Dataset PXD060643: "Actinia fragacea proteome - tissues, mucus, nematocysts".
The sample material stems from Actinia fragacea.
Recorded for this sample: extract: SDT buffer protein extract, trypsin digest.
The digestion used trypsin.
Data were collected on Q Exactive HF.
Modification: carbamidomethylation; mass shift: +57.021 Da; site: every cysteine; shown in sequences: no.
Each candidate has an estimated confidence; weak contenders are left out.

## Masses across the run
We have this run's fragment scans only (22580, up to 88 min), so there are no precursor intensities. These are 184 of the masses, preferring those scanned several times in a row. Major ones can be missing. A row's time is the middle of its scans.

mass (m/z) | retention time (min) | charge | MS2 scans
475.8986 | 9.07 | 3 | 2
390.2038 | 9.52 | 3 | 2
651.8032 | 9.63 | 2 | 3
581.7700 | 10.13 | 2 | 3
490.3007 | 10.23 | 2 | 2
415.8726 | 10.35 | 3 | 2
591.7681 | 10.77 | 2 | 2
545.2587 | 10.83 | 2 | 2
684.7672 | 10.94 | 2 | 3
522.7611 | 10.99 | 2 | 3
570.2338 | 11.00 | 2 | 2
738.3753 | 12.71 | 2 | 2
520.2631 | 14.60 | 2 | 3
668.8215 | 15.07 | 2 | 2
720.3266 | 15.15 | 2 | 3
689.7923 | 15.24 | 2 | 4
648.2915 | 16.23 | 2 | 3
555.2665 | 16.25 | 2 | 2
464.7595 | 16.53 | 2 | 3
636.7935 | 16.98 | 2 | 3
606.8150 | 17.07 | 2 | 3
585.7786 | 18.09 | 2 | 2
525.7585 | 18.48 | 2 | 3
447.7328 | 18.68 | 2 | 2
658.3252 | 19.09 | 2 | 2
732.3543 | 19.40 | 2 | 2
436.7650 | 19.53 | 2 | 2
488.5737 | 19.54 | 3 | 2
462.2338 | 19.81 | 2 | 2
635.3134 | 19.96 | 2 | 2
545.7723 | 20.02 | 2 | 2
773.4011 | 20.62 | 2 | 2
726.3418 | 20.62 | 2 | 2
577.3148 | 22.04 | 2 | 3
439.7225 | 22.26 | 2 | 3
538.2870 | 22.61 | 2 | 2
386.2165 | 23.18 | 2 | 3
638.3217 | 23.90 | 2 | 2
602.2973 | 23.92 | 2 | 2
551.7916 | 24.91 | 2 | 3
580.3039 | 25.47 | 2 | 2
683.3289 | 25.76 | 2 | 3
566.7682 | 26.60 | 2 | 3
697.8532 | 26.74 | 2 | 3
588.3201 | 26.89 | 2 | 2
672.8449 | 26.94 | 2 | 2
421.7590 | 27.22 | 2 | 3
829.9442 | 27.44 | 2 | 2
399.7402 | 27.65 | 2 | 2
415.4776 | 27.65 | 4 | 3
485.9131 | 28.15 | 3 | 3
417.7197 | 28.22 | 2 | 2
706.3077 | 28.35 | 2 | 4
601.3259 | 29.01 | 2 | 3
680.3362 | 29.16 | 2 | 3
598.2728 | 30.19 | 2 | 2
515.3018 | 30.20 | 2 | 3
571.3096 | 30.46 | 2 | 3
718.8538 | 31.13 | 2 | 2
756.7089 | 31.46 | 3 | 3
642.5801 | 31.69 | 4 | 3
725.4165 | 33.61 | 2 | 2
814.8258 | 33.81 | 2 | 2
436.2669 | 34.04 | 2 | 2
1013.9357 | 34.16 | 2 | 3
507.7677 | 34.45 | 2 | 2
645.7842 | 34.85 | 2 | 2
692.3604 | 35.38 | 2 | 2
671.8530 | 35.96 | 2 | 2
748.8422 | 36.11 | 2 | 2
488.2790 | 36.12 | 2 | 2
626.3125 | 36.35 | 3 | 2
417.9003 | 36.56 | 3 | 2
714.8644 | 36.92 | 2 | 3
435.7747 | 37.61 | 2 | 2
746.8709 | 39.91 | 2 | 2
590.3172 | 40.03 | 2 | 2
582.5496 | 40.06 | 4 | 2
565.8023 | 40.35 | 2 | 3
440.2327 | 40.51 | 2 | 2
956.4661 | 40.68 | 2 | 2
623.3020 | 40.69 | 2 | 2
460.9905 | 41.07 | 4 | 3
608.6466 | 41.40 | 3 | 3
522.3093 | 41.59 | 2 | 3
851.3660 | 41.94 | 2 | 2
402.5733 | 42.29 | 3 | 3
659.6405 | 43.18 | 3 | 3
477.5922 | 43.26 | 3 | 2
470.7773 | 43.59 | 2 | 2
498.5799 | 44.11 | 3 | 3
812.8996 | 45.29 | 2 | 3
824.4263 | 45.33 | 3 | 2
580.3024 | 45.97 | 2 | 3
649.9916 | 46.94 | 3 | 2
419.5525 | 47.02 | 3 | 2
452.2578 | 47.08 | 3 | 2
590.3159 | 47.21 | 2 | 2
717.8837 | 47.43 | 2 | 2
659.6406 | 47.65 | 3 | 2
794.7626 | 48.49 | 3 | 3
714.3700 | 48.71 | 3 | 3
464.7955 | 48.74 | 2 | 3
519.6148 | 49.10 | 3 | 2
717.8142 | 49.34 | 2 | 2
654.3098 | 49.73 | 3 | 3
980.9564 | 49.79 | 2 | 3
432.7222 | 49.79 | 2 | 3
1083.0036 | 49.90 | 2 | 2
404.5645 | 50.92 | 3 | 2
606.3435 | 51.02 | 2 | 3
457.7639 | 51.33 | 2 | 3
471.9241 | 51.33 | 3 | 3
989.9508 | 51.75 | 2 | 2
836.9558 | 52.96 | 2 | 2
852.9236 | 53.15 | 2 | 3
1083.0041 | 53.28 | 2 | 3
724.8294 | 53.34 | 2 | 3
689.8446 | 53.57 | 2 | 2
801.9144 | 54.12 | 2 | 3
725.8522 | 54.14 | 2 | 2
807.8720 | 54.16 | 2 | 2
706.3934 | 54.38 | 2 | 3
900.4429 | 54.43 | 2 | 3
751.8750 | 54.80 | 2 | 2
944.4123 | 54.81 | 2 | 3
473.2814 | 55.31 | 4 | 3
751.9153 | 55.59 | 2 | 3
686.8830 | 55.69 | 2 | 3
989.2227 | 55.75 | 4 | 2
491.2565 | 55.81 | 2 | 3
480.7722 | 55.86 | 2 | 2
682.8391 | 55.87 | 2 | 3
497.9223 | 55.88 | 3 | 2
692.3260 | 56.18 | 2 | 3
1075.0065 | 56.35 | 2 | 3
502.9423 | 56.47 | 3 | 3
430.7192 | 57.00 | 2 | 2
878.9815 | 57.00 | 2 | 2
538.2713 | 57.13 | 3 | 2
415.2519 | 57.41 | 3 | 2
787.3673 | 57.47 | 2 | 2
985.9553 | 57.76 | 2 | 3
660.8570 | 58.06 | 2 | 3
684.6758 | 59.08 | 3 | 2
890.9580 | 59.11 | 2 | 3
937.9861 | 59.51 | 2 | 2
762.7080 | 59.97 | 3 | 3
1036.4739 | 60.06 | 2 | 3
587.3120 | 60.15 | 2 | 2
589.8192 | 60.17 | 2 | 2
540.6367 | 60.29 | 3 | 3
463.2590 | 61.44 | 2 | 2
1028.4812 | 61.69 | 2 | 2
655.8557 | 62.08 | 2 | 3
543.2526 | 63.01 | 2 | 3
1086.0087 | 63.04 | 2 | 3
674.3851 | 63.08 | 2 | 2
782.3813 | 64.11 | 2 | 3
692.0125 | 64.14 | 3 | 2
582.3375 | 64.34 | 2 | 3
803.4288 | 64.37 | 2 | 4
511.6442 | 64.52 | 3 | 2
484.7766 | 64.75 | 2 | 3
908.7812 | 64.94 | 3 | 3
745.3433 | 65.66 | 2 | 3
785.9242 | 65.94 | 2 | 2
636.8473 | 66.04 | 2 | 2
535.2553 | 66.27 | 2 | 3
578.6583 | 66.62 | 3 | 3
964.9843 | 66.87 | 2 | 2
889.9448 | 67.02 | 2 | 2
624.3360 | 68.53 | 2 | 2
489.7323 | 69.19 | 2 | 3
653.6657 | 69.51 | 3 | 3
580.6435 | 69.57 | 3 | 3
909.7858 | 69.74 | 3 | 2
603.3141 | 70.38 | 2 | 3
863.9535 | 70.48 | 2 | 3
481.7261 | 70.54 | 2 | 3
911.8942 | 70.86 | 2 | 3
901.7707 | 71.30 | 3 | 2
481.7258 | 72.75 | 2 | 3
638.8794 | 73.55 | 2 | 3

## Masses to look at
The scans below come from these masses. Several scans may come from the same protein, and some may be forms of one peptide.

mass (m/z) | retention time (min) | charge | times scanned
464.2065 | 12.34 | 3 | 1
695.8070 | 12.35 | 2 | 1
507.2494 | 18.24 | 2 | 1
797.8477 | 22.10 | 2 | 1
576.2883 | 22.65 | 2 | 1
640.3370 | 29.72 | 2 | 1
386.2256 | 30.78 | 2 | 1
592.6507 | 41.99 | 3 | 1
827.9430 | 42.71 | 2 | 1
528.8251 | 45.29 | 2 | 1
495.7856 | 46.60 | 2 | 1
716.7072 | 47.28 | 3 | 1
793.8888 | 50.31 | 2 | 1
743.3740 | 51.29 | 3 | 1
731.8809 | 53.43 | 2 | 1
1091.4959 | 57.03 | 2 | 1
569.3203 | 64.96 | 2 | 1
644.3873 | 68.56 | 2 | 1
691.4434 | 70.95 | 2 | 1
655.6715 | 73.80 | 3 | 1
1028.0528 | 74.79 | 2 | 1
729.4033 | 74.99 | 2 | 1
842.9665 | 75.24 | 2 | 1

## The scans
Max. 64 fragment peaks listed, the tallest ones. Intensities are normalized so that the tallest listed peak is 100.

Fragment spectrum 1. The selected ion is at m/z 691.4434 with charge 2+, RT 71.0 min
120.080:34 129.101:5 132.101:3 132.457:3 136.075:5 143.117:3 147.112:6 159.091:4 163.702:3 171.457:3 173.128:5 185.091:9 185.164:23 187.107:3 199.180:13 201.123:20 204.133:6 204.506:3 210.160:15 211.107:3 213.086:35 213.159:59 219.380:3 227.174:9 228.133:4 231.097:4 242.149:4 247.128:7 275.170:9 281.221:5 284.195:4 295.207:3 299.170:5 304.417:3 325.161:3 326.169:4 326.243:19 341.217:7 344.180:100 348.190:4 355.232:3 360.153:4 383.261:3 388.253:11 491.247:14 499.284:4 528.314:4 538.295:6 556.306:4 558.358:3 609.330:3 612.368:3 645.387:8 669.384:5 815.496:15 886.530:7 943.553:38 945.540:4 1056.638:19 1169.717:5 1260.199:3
What each peak is: y_1-H2O at 129.101, y_1 at 147.112, a_2 at 185.164, y_2-NH3 at 187.107, y_2 at 204.133, b_2 at 213.159, LGA internal at 242.149, y_3 at 275.170, ILG internal at 284.195, LGAG internal at 299.170, b_3 at 326.243, ILGA internal at 355.232, y_4 at 388.253, y_6 at 558.358, y_7 at 645.387, y_9 at 815.496, y_10 at 886.530, y_11 at 943.553, y_12 at 1056.638, y_13 at 1169.717
Best candidate: VLILGAGLSGIIAGK
Confidence: secure

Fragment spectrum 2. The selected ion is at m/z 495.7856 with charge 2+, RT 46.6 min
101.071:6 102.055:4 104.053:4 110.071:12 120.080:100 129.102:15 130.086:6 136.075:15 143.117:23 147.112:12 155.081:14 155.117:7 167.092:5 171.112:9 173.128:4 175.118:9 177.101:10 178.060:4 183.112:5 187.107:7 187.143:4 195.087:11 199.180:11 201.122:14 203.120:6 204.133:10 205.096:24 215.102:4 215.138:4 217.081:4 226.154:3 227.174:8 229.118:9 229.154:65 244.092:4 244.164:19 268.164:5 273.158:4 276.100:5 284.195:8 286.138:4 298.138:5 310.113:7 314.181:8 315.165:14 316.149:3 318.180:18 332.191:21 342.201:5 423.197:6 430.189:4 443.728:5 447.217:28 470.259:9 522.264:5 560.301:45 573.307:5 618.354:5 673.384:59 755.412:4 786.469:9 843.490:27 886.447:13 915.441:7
What each peak is: imm(Q) at 101.071, imm(F) at 120.080, y_1-H2O at 129.102, y_1-NH3 at 130.086, GI-CO internal at 143.117, y_1 at 147.112, GI internal at 171.112, a_2 at 177.101, y_2-NH3 at 187.107, IL-CO internal at 199.180, LD-CO internal at 201.122, y_2 at 204.133, b_2 at 205.096, IL internal at 227.174, LD internal at 229.118, DQ internal at 244.092, GIL internal at 284.195, y_3-H2O at 314.181, y_3-NH3 at 315.165, b_3 at 318.180, y_3 at 332.191, LLD internal at 342.201, y_4-NH3 at 430.189, y_4 at 447.217, LLDQ internal at 470.259, y_5 at 560.301, y_6 at 673.384, y_7 at 786.469, y_8 at 843.490
Best candidate: FGILLDQGK
Confidence: secure

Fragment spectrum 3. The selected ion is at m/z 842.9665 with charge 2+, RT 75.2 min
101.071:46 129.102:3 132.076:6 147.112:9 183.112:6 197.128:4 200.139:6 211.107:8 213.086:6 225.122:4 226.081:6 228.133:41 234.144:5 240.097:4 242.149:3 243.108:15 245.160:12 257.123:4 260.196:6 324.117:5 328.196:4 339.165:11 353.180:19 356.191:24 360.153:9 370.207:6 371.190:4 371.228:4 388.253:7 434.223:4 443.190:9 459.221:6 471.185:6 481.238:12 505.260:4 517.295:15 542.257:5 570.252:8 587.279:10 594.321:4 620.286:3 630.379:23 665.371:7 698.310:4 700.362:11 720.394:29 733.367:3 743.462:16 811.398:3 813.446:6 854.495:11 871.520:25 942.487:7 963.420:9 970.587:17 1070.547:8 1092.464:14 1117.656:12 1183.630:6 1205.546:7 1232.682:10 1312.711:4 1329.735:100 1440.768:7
What each peak is: imm(Q) at 101.071, y_1-H2O at 129.102, y_1 at 147.112, a_2 at 200.139, b_2-NH3 at 211.107, PD internal at 213.086, b_2 at 228.133, QI internal at 242.149, NQ internal at 243.108, y_2 at 260.196, a_3 at 328.196, b_3-NH3 at 339.165, LEQ-H2O internal at 353.180, b_3 at 356.191, PDF internal at 360.153, LEQ internal at 371.190, y_3-NH3 at 371.228, y_3 at 388.253, PDFV internal at 459.221, y_4 at 517.295, PDFVQ internal at 587.279, y_5 at 630.379, y_11(2+) at 665.371, b_6-NH3 at 698.310, PDFVQI internal at 700.362, y_12-H2O(2+) at 720.394, y_6 at 743.462, y_7-NH3 at 854.495, y_7 at 871.520, y_8 at 970.587, y_9 at 1117.656, y_10 at 1232.682, y_11-NH3 at 1312.711, y_11 at 1329.735, y_12-NH3 at 1440.768
Best candidate: LNQPDFVQILEQLK
Confidence: secure

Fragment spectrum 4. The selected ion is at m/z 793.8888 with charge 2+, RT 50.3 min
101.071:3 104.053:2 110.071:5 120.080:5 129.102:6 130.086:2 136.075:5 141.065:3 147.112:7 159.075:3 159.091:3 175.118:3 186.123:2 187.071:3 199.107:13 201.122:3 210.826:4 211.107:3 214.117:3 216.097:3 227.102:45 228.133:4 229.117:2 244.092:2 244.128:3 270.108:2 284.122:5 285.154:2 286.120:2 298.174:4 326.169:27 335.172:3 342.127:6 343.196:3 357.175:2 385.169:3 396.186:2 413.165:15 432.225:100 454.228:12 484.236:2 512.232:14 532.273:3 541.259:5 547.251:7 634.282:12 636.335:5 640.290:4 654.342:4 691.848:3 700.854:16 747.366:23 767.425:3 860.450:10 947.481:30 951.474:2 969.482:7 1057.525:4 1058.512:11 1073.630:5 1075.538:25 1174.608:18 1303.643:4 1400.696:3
What each peak is: imm(Q) at 101.071, imm(M) at 104.053, y_1-H2O at 129.102, y_1-NH3 at 130.086, y_1 at 147.112, a_2 at 159.075, b_2 at 187.071, PE-CO internal at 199.107, SI internal at 201.122, EV-H2O internal at 211.107, QS internal at 216.097, PE internal at 227.102, VQ internal at 228.133, EV internal at 229.117, DPG internal at 270.108, b_3 at 284.122, PGM internal at 286.120, PEV internal at 326.169, y_3 at 335.172, DPE internal at 342.127, EVQ internal at 357.175, a_4 at 385.169, b_4 at 413.165, y_4 at 432.225, PEVQ internal at 454.228, a_5 at 484.236, b_5 at 512.232, PEVQS internal at 541.259, y_5 at 547.251, y_6 at 634.282, b_6 at 640.290, PEVQSI internal at 654.342, y_13-H2O(2+) at 691.848, y_13(2+) at 700.854, y_7 at 747.366, y_8 at 860.450, y_9 at 947.481, y_10-H2O at 1057.525, y_10-NH3 at 1058.512, y_10 at 1075.538, y_11 at 1174.608, y_12 at 1303.643, y_13 at 1400.696
Best candidate: ADPEVQSILSDPGMK
Confidence: secure

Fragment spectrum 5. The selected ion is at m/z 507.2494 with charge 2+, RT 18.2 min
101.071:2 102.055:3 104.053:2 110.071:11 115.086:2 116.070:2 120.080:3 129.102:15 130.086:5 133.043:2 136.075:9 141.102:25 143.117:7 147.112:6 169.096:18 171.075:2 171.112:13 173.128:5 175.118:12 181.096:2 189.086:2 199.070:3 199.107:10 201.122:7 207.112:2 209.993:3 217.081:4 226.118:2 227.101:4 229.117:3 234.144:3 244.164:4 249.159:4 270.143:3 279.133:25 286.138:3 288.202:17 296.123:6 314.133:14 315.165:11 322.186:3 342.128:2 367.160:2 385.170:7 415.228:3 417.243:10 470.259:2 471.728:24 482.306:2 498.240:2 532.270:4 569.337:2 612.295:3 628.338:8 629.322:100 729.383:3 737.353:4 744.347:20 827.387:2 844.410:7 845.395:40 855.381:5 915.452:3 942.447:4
What each peak is: imm(E) at 102.055, a_2 at 141.102, b_2 at 169.096, PT-CO internal at 171.112, y_1 at 175.118, PT-H2O internal at 181.096, TD-CO internal at 189.086, TD-H2O internal at 199.070, PT internal at 199.107, TD internal at 217.081, b_3 at 270.143, y_2 at 288.202, PTD-H2O internal at 296.123, PTD internal at 314.133, y_5(2+) at 315.165, PDE internal at 342.128, b_4-H2O at 367.160, b_4 at 385.170, y_3 at 417.243, y_8(2+) at 471.728, precursor-H2O(2+) at 498.240, y_4 at 532.270, y_5-NH3 at 612.295, y_5 at 629.322, y_6 at 744.347, y_7-H2O at 827.387, y_7 at 845.395, y_8 at 942.447
Best candidate: APTDPDEIR
Confidence: secure

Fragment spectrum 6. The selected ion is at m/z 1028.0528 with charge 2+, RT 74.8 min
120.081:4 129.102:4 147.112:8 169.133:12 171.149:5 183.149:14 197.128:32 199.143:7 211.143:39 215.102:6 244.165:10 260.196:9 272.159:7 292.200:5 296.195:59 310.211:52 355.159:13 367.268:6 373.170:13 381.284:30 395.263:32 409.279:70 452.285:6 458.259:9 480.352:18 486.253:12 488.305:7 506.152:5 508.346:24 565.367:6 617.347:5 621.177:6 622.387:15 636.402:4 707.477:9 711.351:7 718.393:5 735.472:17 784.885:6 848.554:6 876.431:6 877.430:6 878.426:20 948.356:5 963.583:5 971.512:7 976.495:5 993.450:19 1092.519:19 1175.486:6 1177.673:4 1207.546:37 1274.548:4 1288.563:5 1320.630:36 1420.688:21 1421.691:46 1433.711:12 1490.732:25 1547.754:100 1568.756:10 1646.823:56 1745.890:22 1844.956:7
What each peak is: y_1-H2O at 129.102, y_1 at 147.112, PV-CO internal at 169.133, VV-CO internal at 171.149, a_2 at 183.149, PV internal at 197.128, VV internal at 199.143, b_2 at 211.143, DV internal at 215.102, y_2 at 260.196, b_3-H2O at 292.200, PVV internal at 296.195, b_3 at 310.211, a_4 at 381.284, PVVV internal at 395.263, b_4 at 409.279, PVVVG internal at 452.285, a_5 at 480.352, y_4 at 488.305, DCTE internal at 506.152, b_5 at 508.346, b_6 at 565.367, y_5 at 617.347, b_7 at 622.387, a_8 at 707.477, y_6 at 718.393, b_8 at 735.472, b_9 at 848.554, y_7 at 878.426, b_10 at 963.583, y_18(2+) at 971.512, y_8 at 993.450, y_9 at 1092.519, b_12 at 1177.673, y_10 at 1207.546, y_11 at 1320.630, y_12 at 1433.711, y_13 at 1490.732, y_14 at 1547.754, y_15 at 1646.823, y_16 at 1745.890, y_17 at 1844.956
Best candidate: LPVVVGGLLDVDCTEDIIK
Confidence: secure

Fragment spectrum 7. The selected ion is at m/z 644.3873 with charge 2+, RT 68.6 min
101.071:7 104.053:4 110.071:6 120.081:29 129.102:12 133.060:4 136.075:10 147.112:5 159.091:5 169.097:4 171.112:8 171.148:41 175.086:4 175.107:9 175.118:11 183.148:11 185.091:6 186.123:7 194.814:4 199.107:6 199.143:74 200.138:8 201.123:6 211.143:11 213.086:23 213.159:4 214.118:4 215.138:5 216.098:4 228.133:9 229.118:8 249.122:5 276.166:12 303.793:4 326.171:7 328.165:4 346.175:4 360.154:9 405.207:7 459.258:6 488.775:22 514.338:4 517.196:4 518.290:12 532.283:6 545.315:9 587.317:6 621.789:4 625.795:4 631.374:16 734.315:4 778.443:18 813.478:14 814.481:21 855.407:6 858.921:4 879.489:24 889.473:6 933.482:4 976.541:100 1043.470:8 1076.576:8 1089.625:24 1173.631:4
What each peak is: imm(F) at 120.081, PT-CO internal at 171.112, a_2 at 171.148, y_1 at 175.118, LP-CO internal at 183.148, PT internal at 199.107, b_2 at 199.143, LP internal at 211.143, VL internal at 213.159, TF internal at 249.122, y_2 at 276.166, PTF-H2O internal at 328.165, PTF internal at 346.175, y_3 at 405.207, LPTF internal at 459.258, y_8(2+) at 488.775, y_4 at 518.290, y_9(2+) at 545.315, y_5 at 631.374, y_6 at 778.443, y_7 at 879.489, y_8 at 976.541, y_9 at 1089.625
Best candidate: VVLPTFILETR
Confidence: secure

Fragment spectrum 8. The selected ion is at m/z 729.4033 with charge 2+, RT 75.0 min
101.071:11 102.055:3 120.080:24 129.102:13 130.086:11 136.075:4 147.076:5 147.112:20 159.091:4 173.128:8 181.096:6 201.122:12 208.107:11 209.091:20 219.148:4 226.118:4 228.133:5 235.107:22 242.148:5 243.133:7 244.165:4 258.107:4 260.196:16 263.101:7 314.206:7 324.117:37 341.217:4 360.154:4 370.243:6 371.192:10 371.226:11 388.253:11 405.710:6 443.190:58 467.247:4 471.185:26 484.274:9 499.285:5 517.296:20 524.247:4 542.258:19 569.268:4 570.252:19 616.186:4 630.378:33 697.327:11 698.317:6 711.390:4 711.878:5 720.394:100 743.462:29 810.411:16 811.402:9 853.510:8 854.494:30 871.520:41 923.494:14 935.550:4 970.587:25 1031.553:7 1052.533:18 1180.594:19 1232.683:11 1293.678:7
Against scan 3, this peptide measures about 227.13 Da lighter. Shared peaks include that scan's y_2, y_3, y_4, y_5, y_6, y_7, y_8 and y_10.
What each peak is: a_1 at 101.071, imm(E) at 102.055, imm(F) at 120.080, y_1-H2O at 129.102, y_1-NH3 at 130.086, y_1 at 147.112, b_2-H2O at 208.107, b_2-NH3 at 209.091, b_2 at 226.118, VQ internal at 228.133, DF-CO internal at 235.107, QI internal at 242.148, LE internal at 243.133, EQ internal at 258.107, y_2 at 260.196, DF internal at 263.101, b_3-NH3 at 324.117, VQI internal at 341.217, PDF internal at 360.154, y_3-H2O at 370.243, LEQ internal at 371.192, y_3-NH3 at 371.226, y_3 at 388.253, b_4-NH3 at 471.185, QILE internal at 484.274, y_4-H2O at 499.285, y_4 at 517.296, b_5-H2O at 569.268, b_5-NH3 at 570.252, y_5 at 630.378, b_6-H2O at 697.327, b_6-NH3 at 698.317, precursor-H2O(2+) at 720.394, y_6 at 743.462, b_7-H2O at 810.411, y_7-H2O at 853.510, y_7-NH3 at 854.494, y_7 at 871.520, b_8-H2O at 923.494, y_8 at 970.587, b_9-H2O at 1052.533, b_10-H2O at 1180.594, y_10 at 1232.683, b_11-H2O at 1293.678
Best candidate: QPDFVQILEQLK
Confidence: secure

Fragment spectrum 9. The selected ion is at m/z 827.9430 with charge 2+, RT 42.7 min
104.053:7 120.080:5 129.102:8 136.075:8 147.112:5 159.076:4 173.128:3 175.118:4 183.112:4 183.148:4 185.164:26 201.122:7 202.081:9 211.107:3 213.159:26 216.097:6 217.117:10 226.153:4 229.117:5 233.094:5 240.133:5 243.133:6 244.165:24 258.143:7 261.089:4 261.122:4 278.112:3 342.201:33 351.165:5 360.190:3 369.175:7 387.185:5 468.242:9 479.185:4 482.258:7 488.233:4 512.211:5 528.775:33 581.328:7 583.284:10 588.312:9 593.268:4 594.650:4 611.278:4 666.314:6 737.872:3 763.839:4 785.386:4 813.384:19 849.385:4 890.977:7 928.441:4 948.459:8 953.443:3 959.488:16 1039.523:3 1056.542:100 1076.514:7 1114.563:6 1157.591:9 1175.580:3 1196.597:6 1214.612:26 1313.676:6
What each peak is: imm(F) at 120.080, y_1-H2O at 129.102, y_1 at 147.112, GT internal at 159.076, a_2 at 185.164, EV-CO internal at 201.122, EV-H2O internal at 211.107, b_2 at 213.159, y_2-H2O at 226.153, EV internal at 229.117, VGT-H2O internal at 240.133, IE internal at 243.133, y_2 at 244.165, VGT internal at 258.143, b_3 at 342.201, EVGT internal at 387.185, y_10(2+) at 528.775, b_6-H2O at 581.328, y_9 at 959.488, y_10-NH3 at 1039.523, y_10 at 1056.542, y_11 at 1157.591, y_12-H2O at 1196.597, y_12 at 1214.612, y_13 at 1313.676
Best candidate: VIEVGTPPTGNQAFPK
Confidence: secure

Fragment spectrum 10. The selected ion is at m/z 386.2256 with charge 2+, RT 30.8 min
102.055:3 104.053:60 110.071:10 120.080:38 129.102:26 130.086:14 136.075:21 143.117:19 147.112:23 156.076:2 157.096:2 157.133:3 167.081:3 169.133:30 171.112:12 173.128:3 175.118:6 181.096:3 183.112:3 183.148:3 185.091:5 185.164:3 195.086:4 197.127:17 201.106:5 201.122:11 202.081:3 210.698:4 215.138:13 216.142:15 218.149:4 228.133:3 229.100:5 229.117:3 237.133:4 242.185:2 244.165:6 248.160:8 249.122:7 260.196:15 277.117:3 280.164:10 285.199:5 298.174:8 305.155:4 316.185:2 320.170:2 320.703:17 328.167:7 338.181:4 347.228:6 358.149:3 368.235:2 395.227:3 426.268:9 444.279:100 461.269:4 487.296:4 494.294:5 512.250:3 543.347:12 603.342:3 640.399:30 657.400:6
What each peak is: imm(M) at 104.053, y_1-H2O at 129.102, y_1-NH3 at 130.086, y_1 at 147.112, PS-CO internal at 157.096, PS-H2O internal at 167.081, PV-CO internal at 169.133, SL-CO internal at 173.128, SL-H2O internal at 183.112, PS internal at 185.091, PV internal at 197.127, a_2 at 201.106, SL internal at 201.122, b_2 at 229.100, y_2-H2O at 242.185, y_2 at 260.196, PSL-H2O internal at 280.164, PSL internal at 298.174, y_6(2+) at 320.703, b_3 at 328.167, y_3 at 347.228, y_4-H2O at 426.268, y_4 at 444.279, PVPSL internal at 494.294, b_5 at 512.250, y_5 at 543.347, y_6 at 640.399
Best candidate: MPVPSLK
Confidence: secure

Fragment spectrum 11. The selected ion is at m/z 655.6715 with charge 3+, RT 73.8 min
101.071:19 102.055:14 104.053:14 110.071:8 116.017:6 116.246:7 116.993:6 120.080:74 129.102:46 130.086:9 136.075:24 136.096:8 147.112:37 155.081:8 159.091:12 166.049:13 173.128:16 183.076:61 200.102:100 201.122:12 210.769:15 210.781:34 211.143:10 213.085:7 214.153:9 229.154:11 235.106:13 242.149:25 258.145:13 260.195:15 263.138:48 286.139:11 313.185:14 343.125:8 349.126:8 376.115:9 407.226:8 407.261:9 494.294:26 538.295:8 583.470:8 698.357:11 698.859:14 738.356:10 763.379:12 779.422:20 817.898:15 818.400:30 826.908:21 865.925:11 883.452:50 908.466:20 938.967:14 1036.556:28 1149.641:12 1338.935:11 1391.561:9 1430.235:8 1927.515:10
What each peak is: imm(Q) at 101.071, imm(E) at 102.055, imm(M) at 104.053, imm(F) at 120.080, y_1-H2O at 129.102, y_1-NH3 at 130.086, y_1 at 147.112, b_2-NH3 at 183.076, b_2 at 200.102, QL-CO internal at 214.153, SF internal at 235.106, QL internal at 242.149, KE internal at 258.145, y_2 at 260.195, AVD internal at 286.139, b_3 at 313.185, EDM internal at 376.115, y_3 at 407.261, y_4 at 494.294, y_12(2+) at 698.357, y_12(2+) M+1 at 698.859, y_7 at 779.422, y_14-H2O(2+) at 817.898, y_14-NH3(2+) at 818.400, y_14(2+) at 826.908, y_15(2+) at 883.452, y_8 at 908.466, y_16-NH3(2+) at 938.967, y_9 at 1036.556, y_10 at 1149.641
Best candidate: AQLQEDMIKEAVDSFIK
Confidence: secure

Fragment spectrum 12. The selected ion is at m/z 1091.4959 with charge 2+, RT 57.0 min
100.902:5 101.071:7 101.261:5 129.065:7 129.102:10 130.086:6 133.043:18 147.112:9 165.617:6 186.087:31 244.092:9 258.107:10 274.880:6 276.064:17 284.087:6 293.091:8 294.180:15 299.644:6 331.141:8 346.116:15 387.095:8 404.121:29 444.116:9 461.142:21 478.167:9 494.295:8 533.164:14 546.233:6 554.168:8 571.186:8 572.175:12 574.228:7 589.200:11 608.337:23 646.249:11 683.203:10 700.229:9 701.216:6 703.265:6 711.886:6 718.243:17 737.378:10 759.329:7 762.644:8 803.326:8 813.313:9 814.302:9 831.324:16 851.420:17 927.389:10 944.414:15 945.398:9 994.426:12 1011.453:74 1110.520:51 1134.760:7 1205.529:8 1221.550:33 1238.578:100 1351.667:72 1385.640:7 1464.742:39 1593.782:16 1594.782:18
What each peak is: imm(Q) at 101.071, y_1-H2O at 129.102, y_1-NH3 at 130.086, imm(C(cam)) at 133.043, y_1 at 147.112, b_2 at 186.087, DQ internal at 244.092, QE internal at 258.107, CD internal at 276.064, y_2 at 294.180, b_3 at 346.116, QCD internal at 404.121, b_4-NH3 at 444.116, b_4 at 461.142, y_4 at 494.295, CDQE internal at 533.164, b_5-H2O at 571.186, b_5-NH3 at 572.175, b_5 at 589.200, y_5 at 608.337, b_6-H2O at 700.229, b_6-NH3 at 701.216, b_6 at 718.243, y_6 at 737.378, a_7 at 803.326, b_7-H2O at 813.313, b_7-NH3 at 814.302, b_7 at 831.324, y_7 at 851.420, b_8-NH3 at 927.389, b_8 at 944.414, y_8-NH3 at 994.426, y_8 at 1011.453, y_9 at 1110.520, y_10-NH3 at 1221.550, y_10 at 1238.578, y_11 at 1351.667, y_12 at 1464.742, y_13 at 1593.782, y_13 M+1 at 1594.782
Best candidate: GQCDQELIQVCNENSLFK
Confidence: secure

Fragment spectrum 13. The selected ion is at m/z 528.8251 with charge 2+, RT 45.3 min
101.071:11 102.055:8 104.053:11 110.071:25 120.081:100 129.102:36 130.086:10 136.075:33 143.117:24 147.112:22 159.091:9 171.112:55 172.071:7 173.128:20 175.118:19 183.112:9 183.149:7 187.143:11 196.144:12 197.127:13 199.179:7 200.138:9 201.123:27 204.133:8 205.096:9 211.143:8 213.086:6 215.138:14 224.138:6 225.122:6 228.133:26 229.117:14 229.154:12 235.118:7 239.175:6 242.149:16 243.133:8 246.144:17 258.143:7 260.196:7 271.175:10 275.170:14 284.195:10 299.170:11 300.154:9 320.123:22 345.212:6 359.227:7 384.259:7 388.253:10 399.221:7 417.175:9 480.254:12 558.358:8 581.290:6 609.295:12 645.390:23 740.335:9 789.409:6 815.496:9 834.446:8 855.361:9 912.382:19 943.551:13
Relative to scan 1, this peptide measures about 325.24 Da lighter. Shared peaks include that scan's y_1, y_2, y_3, y_4, y_6, y_7, y_9 and y_11.
What each peak is: y_1-H2O at 129.102, y_1-NH3 at 130.086, a_2 at 143.117, y_1 at 147.112, b_2 at 171.112, y_2 at 204.133, b_3-H2O at 224.138, b_3 at 242.149, y_3-NH3 at 258.143, a_4 at 271.175, y_3 at 275.170, GII internal at 284.195, b_4 at 299.170, y_4 at 388.253, y_6 at 558.358, y_7 at 645.390, y_9 at 815.496, y_11 at 943.551
Best candidate: LGAGLSGIIAGK
Confidence: secure

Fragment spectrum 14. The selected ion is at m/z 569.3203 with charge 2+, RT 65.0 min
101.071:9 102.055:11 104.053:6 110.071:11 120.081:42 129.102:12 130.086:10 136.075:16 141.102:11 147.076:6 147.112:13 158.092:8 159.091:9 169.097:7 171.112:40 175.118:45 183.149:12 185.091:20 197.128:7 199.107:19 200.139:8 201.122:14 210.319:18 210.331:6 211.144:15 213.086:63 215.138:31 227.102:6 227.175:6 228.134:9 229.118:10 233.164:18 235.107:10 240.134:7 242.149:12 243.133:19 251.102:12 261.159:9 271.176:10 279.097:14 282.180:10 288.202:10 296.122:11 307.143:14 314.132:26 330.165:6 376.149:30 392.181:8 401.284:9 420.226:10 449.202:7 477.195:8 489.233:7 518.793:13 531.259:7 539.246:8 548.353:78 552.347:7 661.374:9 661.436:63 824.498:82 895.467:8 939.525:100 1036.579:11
What each peak is: imm(F) at 120.081, imm(Y) at 136.075, y_1-NH3 at 158.092, a_2 at 171.112, y_1 at 175.118, PD-CO internal at 185.091, b_2 at 199.107, PD internal at 213.086, LL internal at 227.175, IF-CO internal at 233.164, DY-CO internal at 251.102, IF internal at 261.159, y_2-NH3 at 271.176, DY internal at 279.097, y_2 at 288.202, b_3-H2O at 296.122, b_3 at 314.132, PDY internal at 376.149, DYI internal at 392.181, y_3 at 401.284, a_4 at 449.202, b_4 at 477.195, PDYI internal at 489.233, y_8(2+) at 518.793, DYIF internal at 539.246, y_4 at 548.353, y_5 at 661.436, y_6 at 824.498, y_7 at 939.525, y_8 at 1036.579
Best candidate: TPDYIFLLR
Confidence: secure

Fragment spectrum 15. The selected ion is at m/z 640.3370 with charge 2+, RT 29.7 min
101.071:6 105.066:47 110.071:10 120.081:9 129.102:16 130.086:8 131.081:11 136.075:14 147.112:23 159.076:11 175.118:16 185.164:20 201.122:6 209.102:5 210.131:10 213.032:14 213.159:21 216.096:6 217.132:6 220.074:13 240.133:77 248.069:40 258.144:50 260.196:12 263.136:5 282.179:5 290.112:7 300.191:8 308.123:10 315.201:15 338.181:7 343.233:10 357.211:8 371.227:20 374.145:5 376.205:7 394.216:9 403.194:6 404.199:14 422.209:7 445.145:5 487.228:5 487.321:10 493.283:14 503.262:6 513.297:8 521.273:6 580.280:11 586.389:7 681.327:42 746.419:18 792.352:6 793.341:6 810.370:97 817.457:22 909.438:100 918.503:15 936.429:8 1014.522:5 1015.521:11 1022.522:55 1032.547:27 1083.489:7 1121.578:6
What each peak is: imm(Q) at 101.071, a_2 at 131.081, imm(Y) at 136.075, b_2 at 159.076, y_1 at 175.118, VL-CO internal at 185.164, VL internal at 213.159, TN internal at 216.096, b_3-H2O at 240.133, b_3 at 258.144, SVL-H2O internal at 282.179, SVL internal at 300.191, y_2 at 338.181, a_4 at 343.233, b_4 at 371.227, y_4 at 580.280, y_5 at 681.327, y_6-H2O at 792.352, y_6-NH3 at 793.341, y_6 at 810.370, y_7 at 909.438, y_8 at 1022.522
Best candidate: ASVLVETNQYR
Confidence: secure

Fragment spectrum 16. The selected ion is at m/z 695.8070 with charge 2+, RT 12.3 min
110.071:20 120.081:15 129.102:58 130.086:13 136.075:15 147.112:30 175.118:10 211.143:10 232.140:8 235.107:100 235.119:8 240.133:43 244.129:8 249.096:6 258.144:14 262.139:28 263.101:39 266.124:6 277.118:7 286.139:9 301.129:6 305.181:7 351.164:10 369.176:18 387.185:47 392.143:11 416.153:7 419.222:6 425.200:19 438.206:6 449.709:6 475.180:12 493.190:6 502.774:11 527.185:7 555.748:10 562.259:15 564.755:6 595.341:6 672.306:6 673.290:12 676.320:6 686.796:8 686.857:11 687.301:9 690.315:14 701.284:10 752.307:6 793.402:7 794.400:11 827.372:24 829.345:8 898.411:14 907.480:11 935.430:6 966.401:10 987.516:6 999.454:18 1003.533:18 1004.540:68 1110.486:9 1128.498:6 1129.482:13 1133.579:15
What each peak is: imm(H) at 110.071, imm(F) at 120.081, y_1-H2O at 129.102, y_1-NH3 at 130.086, imm(Y) at 136.075, y_1 at 147.112, a_2 at 235.107, y_2-H2O at 244.129, y_2 at 262.139, b_2 at 263.101, HQ internal at 266.124, FE internal at 277.118, HY internal at 301.129, b_3 at 392.143, HYD internal at 416.153, y_3 at 425.200, TAHQ internal at 438.206, y_7(2+) at 449.709, b_4-H2O at 475.180, b_4 at 493.190, y_9-H2O(2+) at 555.748, y_4 at 562.259, y_9(2+) at 564.755, y_5-H2O at 672.306, y_5-NH3 at 673.290, precursor-H2O(2+) at 686.796, precursor-H2O(2+) M+1 at 687.301, y_5 at 690.315, b_6 at 701.284, y_6 at 827.372, b_7 at 829.345, y_7 at 898.411, b_8 at 966.401, y_8 at 999.454, y_9-H2O at 1110.486, y_9 at 1128.498
Best candidate: DFETAHQHYDK
Confidence: secure
Looks chimeric with: EKEPLVSSTNTGK, charge 2, m/z 695.36; its peaks: b_2 at 258.144, y_3 at 305.181, b_3 at 387.185, y_4 at 419.222, y_8 at 793.402, y_10 at 1003.533

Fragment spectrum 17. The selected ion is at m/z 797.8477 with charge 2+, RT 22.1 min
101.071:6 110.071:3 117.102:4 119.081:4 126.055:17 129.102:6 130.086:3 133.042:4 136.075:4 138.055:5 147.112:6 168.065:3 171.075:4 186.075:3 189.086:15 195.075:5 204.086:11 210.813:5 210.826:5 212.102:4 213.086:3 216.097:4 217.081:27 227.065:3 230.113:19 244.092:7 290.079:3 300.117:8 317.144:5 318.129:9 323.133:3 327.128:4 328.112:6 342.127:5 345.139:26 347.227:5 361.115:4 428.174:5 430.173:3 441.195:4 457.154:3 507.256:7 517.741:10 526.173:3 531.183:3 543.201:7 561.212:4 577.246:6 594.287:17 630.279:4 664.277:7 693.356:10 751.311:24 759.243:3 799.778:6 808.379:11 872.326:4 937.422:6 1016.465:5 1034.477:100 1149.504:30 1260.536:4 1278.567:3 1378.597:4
What each peak is: imm(Q) at 101.071, y_1-H2O at 129.102, y_1-NH3 at 130.086, imm(C(cam)) at 133.042, y_1 at 147.112, a_2 at 189.086, TQ-H2O internal at 212.102, DP internal at 213.086, QD-CO internal at 216.097, b_2 at 217.081, TQ internal at 230.113, QD internal at 244.092, b_3-H2O at 300.117, b_3 at 318.129, TQD-H2O internal at 327.128, DPE internal at 342.127, TQD internal at 345.139, y_3 at 347.227, b_4-H2O at 428.174, PEDV internal at 441.195, DPED internal at 457.154, y_4 at 507.256, y_9(2+) at 517.741, b_5-H2O at 543.201, b_5 at 561.212, y_5 at 594.287, y_11-H2O(2+) at 630.279, y_6 at 693.356, y_7 at 808.379, y_8 at 937.422, y_9-H2O at 1016.465, y_9 at 1034.477, y_10 at 1149.504, y_11-NH3 at 1260.536, y_12 at 1378.597
Best candidate: SETQDPEDVSCTVK
Confidence: secure

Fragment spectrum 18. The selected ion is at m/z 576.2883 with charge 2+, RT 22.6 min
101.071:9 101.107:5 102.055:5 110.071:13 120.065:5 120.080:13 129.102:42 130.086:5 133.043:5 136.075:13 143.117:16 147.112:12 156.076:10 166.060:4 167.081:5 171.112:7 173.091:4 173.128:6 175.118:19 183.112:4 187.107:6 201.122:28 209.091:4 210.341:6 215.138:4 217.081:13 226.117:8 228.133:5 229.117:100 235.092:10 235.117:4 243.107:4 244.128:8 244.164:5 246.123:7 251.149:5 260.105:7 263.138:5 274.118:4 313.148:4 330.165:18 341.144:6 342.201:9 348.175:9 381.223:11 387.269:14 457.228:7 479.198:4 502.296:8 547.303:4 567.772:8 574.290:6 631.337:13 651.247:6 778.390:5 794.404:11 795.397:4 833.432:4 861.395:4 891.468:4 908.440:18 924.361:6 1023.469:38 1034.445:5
What each peak is: a_1 at 101.107, imm(E) at 102.055, imm(Y) at 136.075, y_1 at 175.118, b_2-H2O at 226.117, b_2 at 244.128, b_3-NH3 at 341.144, y_3 at 387.269, EDLV internal at 457.228, y_4 at 502.296, precursor-NH3(2+) at 567.772, y_5 at 631.337, y_6 at 794.404, y_7 at 908.440, y_8 at 1023.469
Best candidate: KDNYEDLVR
Confidence: secure

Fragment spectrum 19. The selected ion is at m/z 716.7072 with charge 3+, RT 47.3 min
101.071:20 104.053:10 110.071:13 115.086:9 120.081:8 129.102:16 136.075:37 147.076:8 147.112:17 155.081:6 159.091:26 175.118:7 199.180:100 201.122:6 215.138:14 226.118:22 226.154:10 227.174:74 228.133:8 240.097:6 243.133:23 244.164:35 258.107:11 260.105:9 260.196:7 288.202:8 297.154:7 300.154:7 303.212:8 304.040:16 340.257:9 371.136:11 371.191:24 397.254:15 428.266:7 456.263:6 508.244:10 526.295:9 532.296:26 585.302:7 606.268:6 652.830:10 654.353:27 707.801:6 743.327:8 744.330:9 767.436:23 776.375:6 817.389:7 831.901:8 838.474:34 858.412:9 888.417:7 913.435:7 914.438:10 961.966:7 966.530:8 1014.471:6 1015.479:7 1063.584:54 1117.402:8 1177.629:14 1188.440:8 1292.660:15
What each peak is: imm(Q) at 101.071, imm(M) at 104.053, imm(H) at 110.071, y_1-H2O at 129.102, y_1 at 147.112, a_2 at 199.180, IE-CO internal at 215.138, PQ internal at 226.118, b_2 at 227.174, EQ-H2O internal at 240.097, IE internal at 243.133, EQ internal at 258.107, QM internal at 260.105, y_2 at 260.196, PQA internal at 297.154, b_3 at 340.257, IEQ internal at 371.191, y_3 at 397.254, y_4 at 526.295, y_9(2+) at 532.296, y_5 at 654.353, y_6 at 767.436, y_13(2+) at 776.375, y_14-NH3(2+) at 831.901, y_7 at 838.474, y_8 at 966.530, y_9 at 1063.584, y_10 at 1177.629, y_11 at 1292.660
Best candidate: IIIEQMQDNPQAIQEHLK
Confidence: secure

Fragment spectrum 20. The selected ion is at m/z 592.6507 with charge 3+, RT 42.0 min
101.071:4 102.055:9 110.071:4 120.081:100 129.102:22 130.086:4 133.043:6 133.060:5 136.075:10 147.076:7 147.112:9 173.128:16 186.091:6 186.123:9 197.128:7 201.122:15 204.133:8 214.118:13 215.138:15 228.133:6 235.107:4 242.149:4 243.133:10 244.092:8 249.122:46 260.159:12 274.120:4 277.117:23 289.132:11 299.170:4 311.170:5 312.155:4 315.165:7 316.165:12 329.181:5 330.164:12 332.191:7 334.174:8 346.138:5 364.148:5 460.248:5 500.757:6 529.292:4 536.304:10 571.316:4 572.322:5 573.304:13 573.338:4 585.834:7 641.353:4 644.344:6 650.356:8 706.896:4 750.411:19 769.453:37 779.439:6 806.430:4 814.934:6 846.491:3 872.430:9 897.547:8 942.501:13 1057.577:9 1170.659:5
What each peak is: imm(Q) at 101.071, imm(E) at 102.055, imm(F) at 120.081, y_1-H2O at 129.102, y_1-NH3 at 130.086, imm(C(cam)) at 133.043, y_1 at 147.112, SL-CO internal at 173.128, y_2-H2O at 186.123, PV internal at 197.128, SL internal at 201.122, y_2 at 204.133, LE-CO internal at 215.138, LQ internal at 242.149, LE internal at 243.133, a_2 at 249.122, LC internal at 274.120, b_2 at 277.117, CK internal at 289.132, ESL-H2O internal at 312.155, y_3-NH3 at 315.165, ESL internal at 330.164, y_3 at 332.191, b_3-H2O at 346.138, b_3 at 364.148, y_4 at 460.248, y_9(2+) at 529.292, y_5 at 573.338, y_10(2+) at 585.834, y_11-H2O(2+) at 641.353, y_11(2+) at 650.356, y_12(2+) at 706.896, y_13(2+) at 750.411, y_7 at 769.453, y_14(2+) at 814.934, y_8 at 897.547, y_9 at 1057.577, y_10 at 1170.659
Best candidate: FESLELCKPVLQQGK
Confidence: secure

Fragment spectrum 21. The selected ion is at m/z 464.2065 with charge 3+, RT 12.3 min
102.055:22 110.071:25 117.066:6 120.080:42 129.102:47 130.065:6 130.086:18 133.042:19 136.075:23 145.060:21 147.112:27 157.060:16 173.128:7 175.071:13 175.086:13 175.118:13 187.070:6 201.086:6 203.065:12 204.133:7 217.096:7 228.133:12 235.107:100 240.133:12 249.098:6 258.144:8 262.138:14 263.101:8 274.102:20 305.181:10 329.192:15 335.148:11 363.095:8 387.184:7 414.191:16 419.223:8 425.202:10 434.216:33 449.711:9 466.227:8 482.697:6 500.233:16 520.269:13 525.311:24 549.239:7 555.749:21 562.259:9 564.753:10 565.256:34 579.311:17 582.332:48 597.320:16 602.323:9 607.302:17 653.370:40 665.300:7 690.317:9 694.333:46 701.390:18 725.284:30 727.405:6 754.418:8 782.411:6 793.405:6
The same neutral mass as scan 16, in a different charge state and at about the same time. The peaks in common include that scan's b_2, y_1, y_2, y_3, y_4, y_5, y_7(2+) and y_9(2+).
What each peak is: imm(E) at 102.055, imm(H) at 110.071, imm(F) at 120.080, y_1-H2O at 129.102, y_1-NH3 at 130.086, imm(Y) at 136.075, y_1 at 147.112, a_2 at 235.107, y_2 at 262.138, b_2 at 263.101, y_6(2+) at 414.191, y_3 at 425.202, y_7(2+) at 449.711, y_8(2+) at 500.233, y_9-H2O(2+) at 555.749, y_4 at 562.259, y_9(2+) at 564.753, y_5 at 690.317
Best candidate: DFETAHQHYDK
Confidence: secure
Looks chimeric with: EKEPLVSSTNTGK, charge 3, m/z 463.91; its peaks: y_2 at 204.133, b_2 at 258.144, y_3 at 305.181, b_3 at 387.184, y_4 at 419.223, y_5 at 520.269, b_5 at 597.320, y_6 at 607.302, y_7 at 694.333, y_8 at 793.405

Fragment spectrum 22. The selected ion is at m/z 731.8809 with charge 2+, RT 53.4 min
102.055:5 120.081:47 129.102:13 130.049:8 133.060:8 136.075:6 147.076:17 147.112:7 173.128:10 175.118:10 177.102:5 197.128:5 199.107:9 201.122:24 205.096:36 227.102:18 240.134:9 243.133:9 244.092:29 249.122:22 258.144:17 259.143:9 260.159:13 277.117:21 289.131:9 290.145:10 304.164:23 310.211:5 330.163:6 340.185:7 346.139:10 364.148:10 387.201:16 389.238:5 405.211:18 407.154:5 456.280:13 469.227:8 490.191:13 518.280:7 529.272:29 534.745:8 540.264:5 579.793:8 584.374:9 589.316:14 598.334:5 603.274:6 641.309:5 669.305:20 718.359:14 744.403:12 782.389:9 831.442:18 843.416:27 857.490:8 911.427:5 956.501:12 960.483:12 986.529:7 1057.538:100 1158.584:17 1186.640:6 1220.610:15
Relative to scan 20, this peptide measures about 313.18 Da lighter. The peaks in common include that scan's b_2 and b_3. Shifted by that mass: scan 20's y_5 to 260.159 (y_2 here), y_7 to 456.280 (y_4 here), y_8 to 584.374 (y_5 here), y_9 to 744.403 (y_6 here), y_10 to 857.490 (y_7 here).
What each peak is: imm(E) at 102.055, imm(F) at 120.081, y_1-NH3 at 130.049, y_1 at 147.076, y_2-NH3 at 243.133, a_2 at 249.122, y_2 at 260.159, b_2 at 277.117, PVL internal at 310.211, ESL internal at 330.163, b_3-H2O at 346.139, b_3 at 364.148, y_4 at 456.280, y_5 at 584.374, y_6 at 744.403, y_7 at 857.490, y_8 at 986.529, y_10 at 1186.640
Best candidate: FESLELCKPVLQ
Confidence: secure

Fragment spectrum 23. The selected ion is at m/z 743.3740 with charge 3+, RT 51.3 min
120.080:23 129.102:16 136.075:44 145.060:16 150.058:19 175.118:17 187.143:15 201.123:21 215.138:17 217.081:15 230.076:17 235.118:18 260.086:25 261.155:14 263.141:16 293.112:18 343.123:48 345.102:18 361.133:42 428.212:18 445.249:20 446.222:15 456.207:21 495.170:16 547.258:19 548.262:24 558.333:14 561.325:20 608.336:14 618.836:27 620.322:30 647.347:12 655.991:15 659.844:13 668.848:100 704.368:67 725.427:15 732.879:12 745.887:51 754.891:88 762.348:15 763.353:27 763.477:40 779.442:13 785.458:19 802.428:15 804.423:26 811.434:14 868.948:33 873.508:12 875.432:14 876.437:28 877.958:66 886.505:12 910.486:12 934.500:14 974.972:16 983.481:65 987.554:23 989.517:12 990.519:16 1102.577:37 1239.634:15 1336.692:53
What each peak is: imm(F) at 120.080, b_2 at 145.060, y_1 at 175.118, TI-CO internal at 187.143, VT internal at 201.123, TI internal at 215.138, DT internal at 217.081, PH internal at 235.118, b_3 at 260.086, b_4-H2O at 343.123, b_4 at 361.133, y_4 at 445.249, b_5-H2O at 456.207, y_5 at 558.333, y_12(2+) at 620.322, y_13-H2O(2+) at 659.844, y_13(2+) at 668.848, y_14(2+) at 704.368, y_15-H2O(2+) at 745.887, y_15(2+) at 754.891, y_8 at 785.458, y_16(2+) at 804.423, y_17-H2O(2+) at 868.948, y_17(2+) at 877.958, y_9 at 886.505, y_18(2+) at 934.500, y_10 at 987.554, y_11 at 1102.577, y_12 at 1239.634, y_13 at 1336.692
Best candidate: SGDTIFVTAPHDTTGGIIGVNR
Confidence: probable

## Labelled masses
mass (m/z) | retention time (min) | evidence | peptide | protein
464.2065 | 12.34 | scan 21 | DFETAHQHYDK | Stress-induced-phosphoprotein 1 (A0A6P8I070)
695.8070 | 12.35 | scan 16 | DFETAHQHYDK | Stress-induced-phosphoprotein 1 (A0A6P8I070)
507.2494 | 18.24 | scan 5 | APTDPDEIR | Stress-induced-phosphoprotein 1 (A0A6P8I070)
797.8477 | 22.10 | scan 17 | SETQDPEDVSCTVK | Clathrin heavy chain (A0A6P8IR16)
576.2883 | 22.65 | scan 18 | KDNYEDLVR | Clathrin heavy chain (A0A6P8IR16)
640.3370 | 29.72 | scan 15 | ASVLVETNQYR | Clathrin heavy chain (A0A6P8IR16)
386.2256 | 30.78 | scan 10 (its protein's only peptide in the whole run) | MPVPSLK | Carnitine O-palmitoyltransferase 1, liver isoform-like (A0A6P8HLT8) (rests on one peptide)
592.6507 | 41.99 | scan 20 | FESLELCKPVLQQGK | Clathrin heavy chain (A0A6P8IR16)
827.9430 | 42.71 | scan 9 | VIEVGTPPTGNQAFPK | Clathrin heavy chain (A0A6P8IR16)
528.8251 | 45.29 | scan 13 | LGAGLSGIIAGK | Polyamine oxidase 1-like (A0A6P8J3L1)
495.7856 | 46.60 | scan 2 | FGILLDQGK | Clathrin heavy chain (A0A6P8IR16)
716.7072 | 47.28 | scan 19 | IIIEQMQDNPQAIQEHLK | Stress-induced-phosphoprotein 1 (A0A6P8I070)
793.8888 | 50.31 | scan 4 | ADPEVQSILSDPGMK | Stress-induced-phosphoprotein 1 (A0A6P8I070)
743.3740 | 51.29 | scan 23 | SGDTIFVTAPHDTTGGIIGVNR | Clathrin heavy chain (A0A6P8IR16)
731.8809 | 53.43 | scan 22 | FESLELCKPVLQ | Clathrin heavy chain (A0A6P8IR16)
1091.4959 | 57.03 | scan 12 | GQCDQELIQVCNENSLFK | Clathrin heavy chain (A0A6P8IR16)
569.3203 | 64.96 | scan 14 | TPDYIFLLR | Clathrin heavy chain (A0A6P8IR16)
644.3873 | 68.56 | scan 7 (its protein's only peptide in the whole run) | VVLPTFILETR | Oxysterol-binding protein (A0A6P8IMF9) (rests on one peptide)
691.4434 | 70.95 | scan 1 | VLILGAGLSGIIAGK | Polyamine oxidase 1-like (A0A6P8J3L1)
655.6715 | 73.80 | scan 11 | AQLQEDMIKEAVDSFIK | Clathrin heavy chain (A0A6P8IR16)
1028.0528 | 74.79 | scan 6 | LPVVVGGLLDVDCTEDIIK | Clathrin heavy chain (A0A6P8IR16)
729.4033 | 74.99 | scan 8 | QPDFVQILEQLK | Stress-induced-phosphoprotein 1 (A0A6P8I070)
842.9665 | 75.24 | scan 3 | LNQPDFVQILEQLK | Stress-induced-phosphoprotein 1 (A0A6P8I070)

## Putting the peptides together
- Scans 1 and 13: 2 peptides of Polyamine oxidase 1-like (LOC116306664, A0A6P8J3L1, Actinia tenebrosa). These scans cover residues 31-45 of its 436 residues.
- Scans 2, 6, 9, 11, 12, 14, 15, 17, 18, 20, 22 and 23: 12 peptides of Clathrin heavy chain (LOC116303332, A0A6P8IR16, Actinia tenebrosa). These scans cover residues 230-245, 299-320, 418-426, 430-444, 511-519, 813-831, 925-942, 958-968, 981-994, 1115-1131 and 1148-1156 of its 1675 residues.
- Scans 3, 4, 5, 8, 16, 19 and 21: 6 peptides of Stress-induced-phosphoprotein 1 (LOC116296946, A0A6P8I070, Actinia tenebrosa). These scans cover residues 149-162, 250-260, 487-495 and 500-532 of its 552 residues.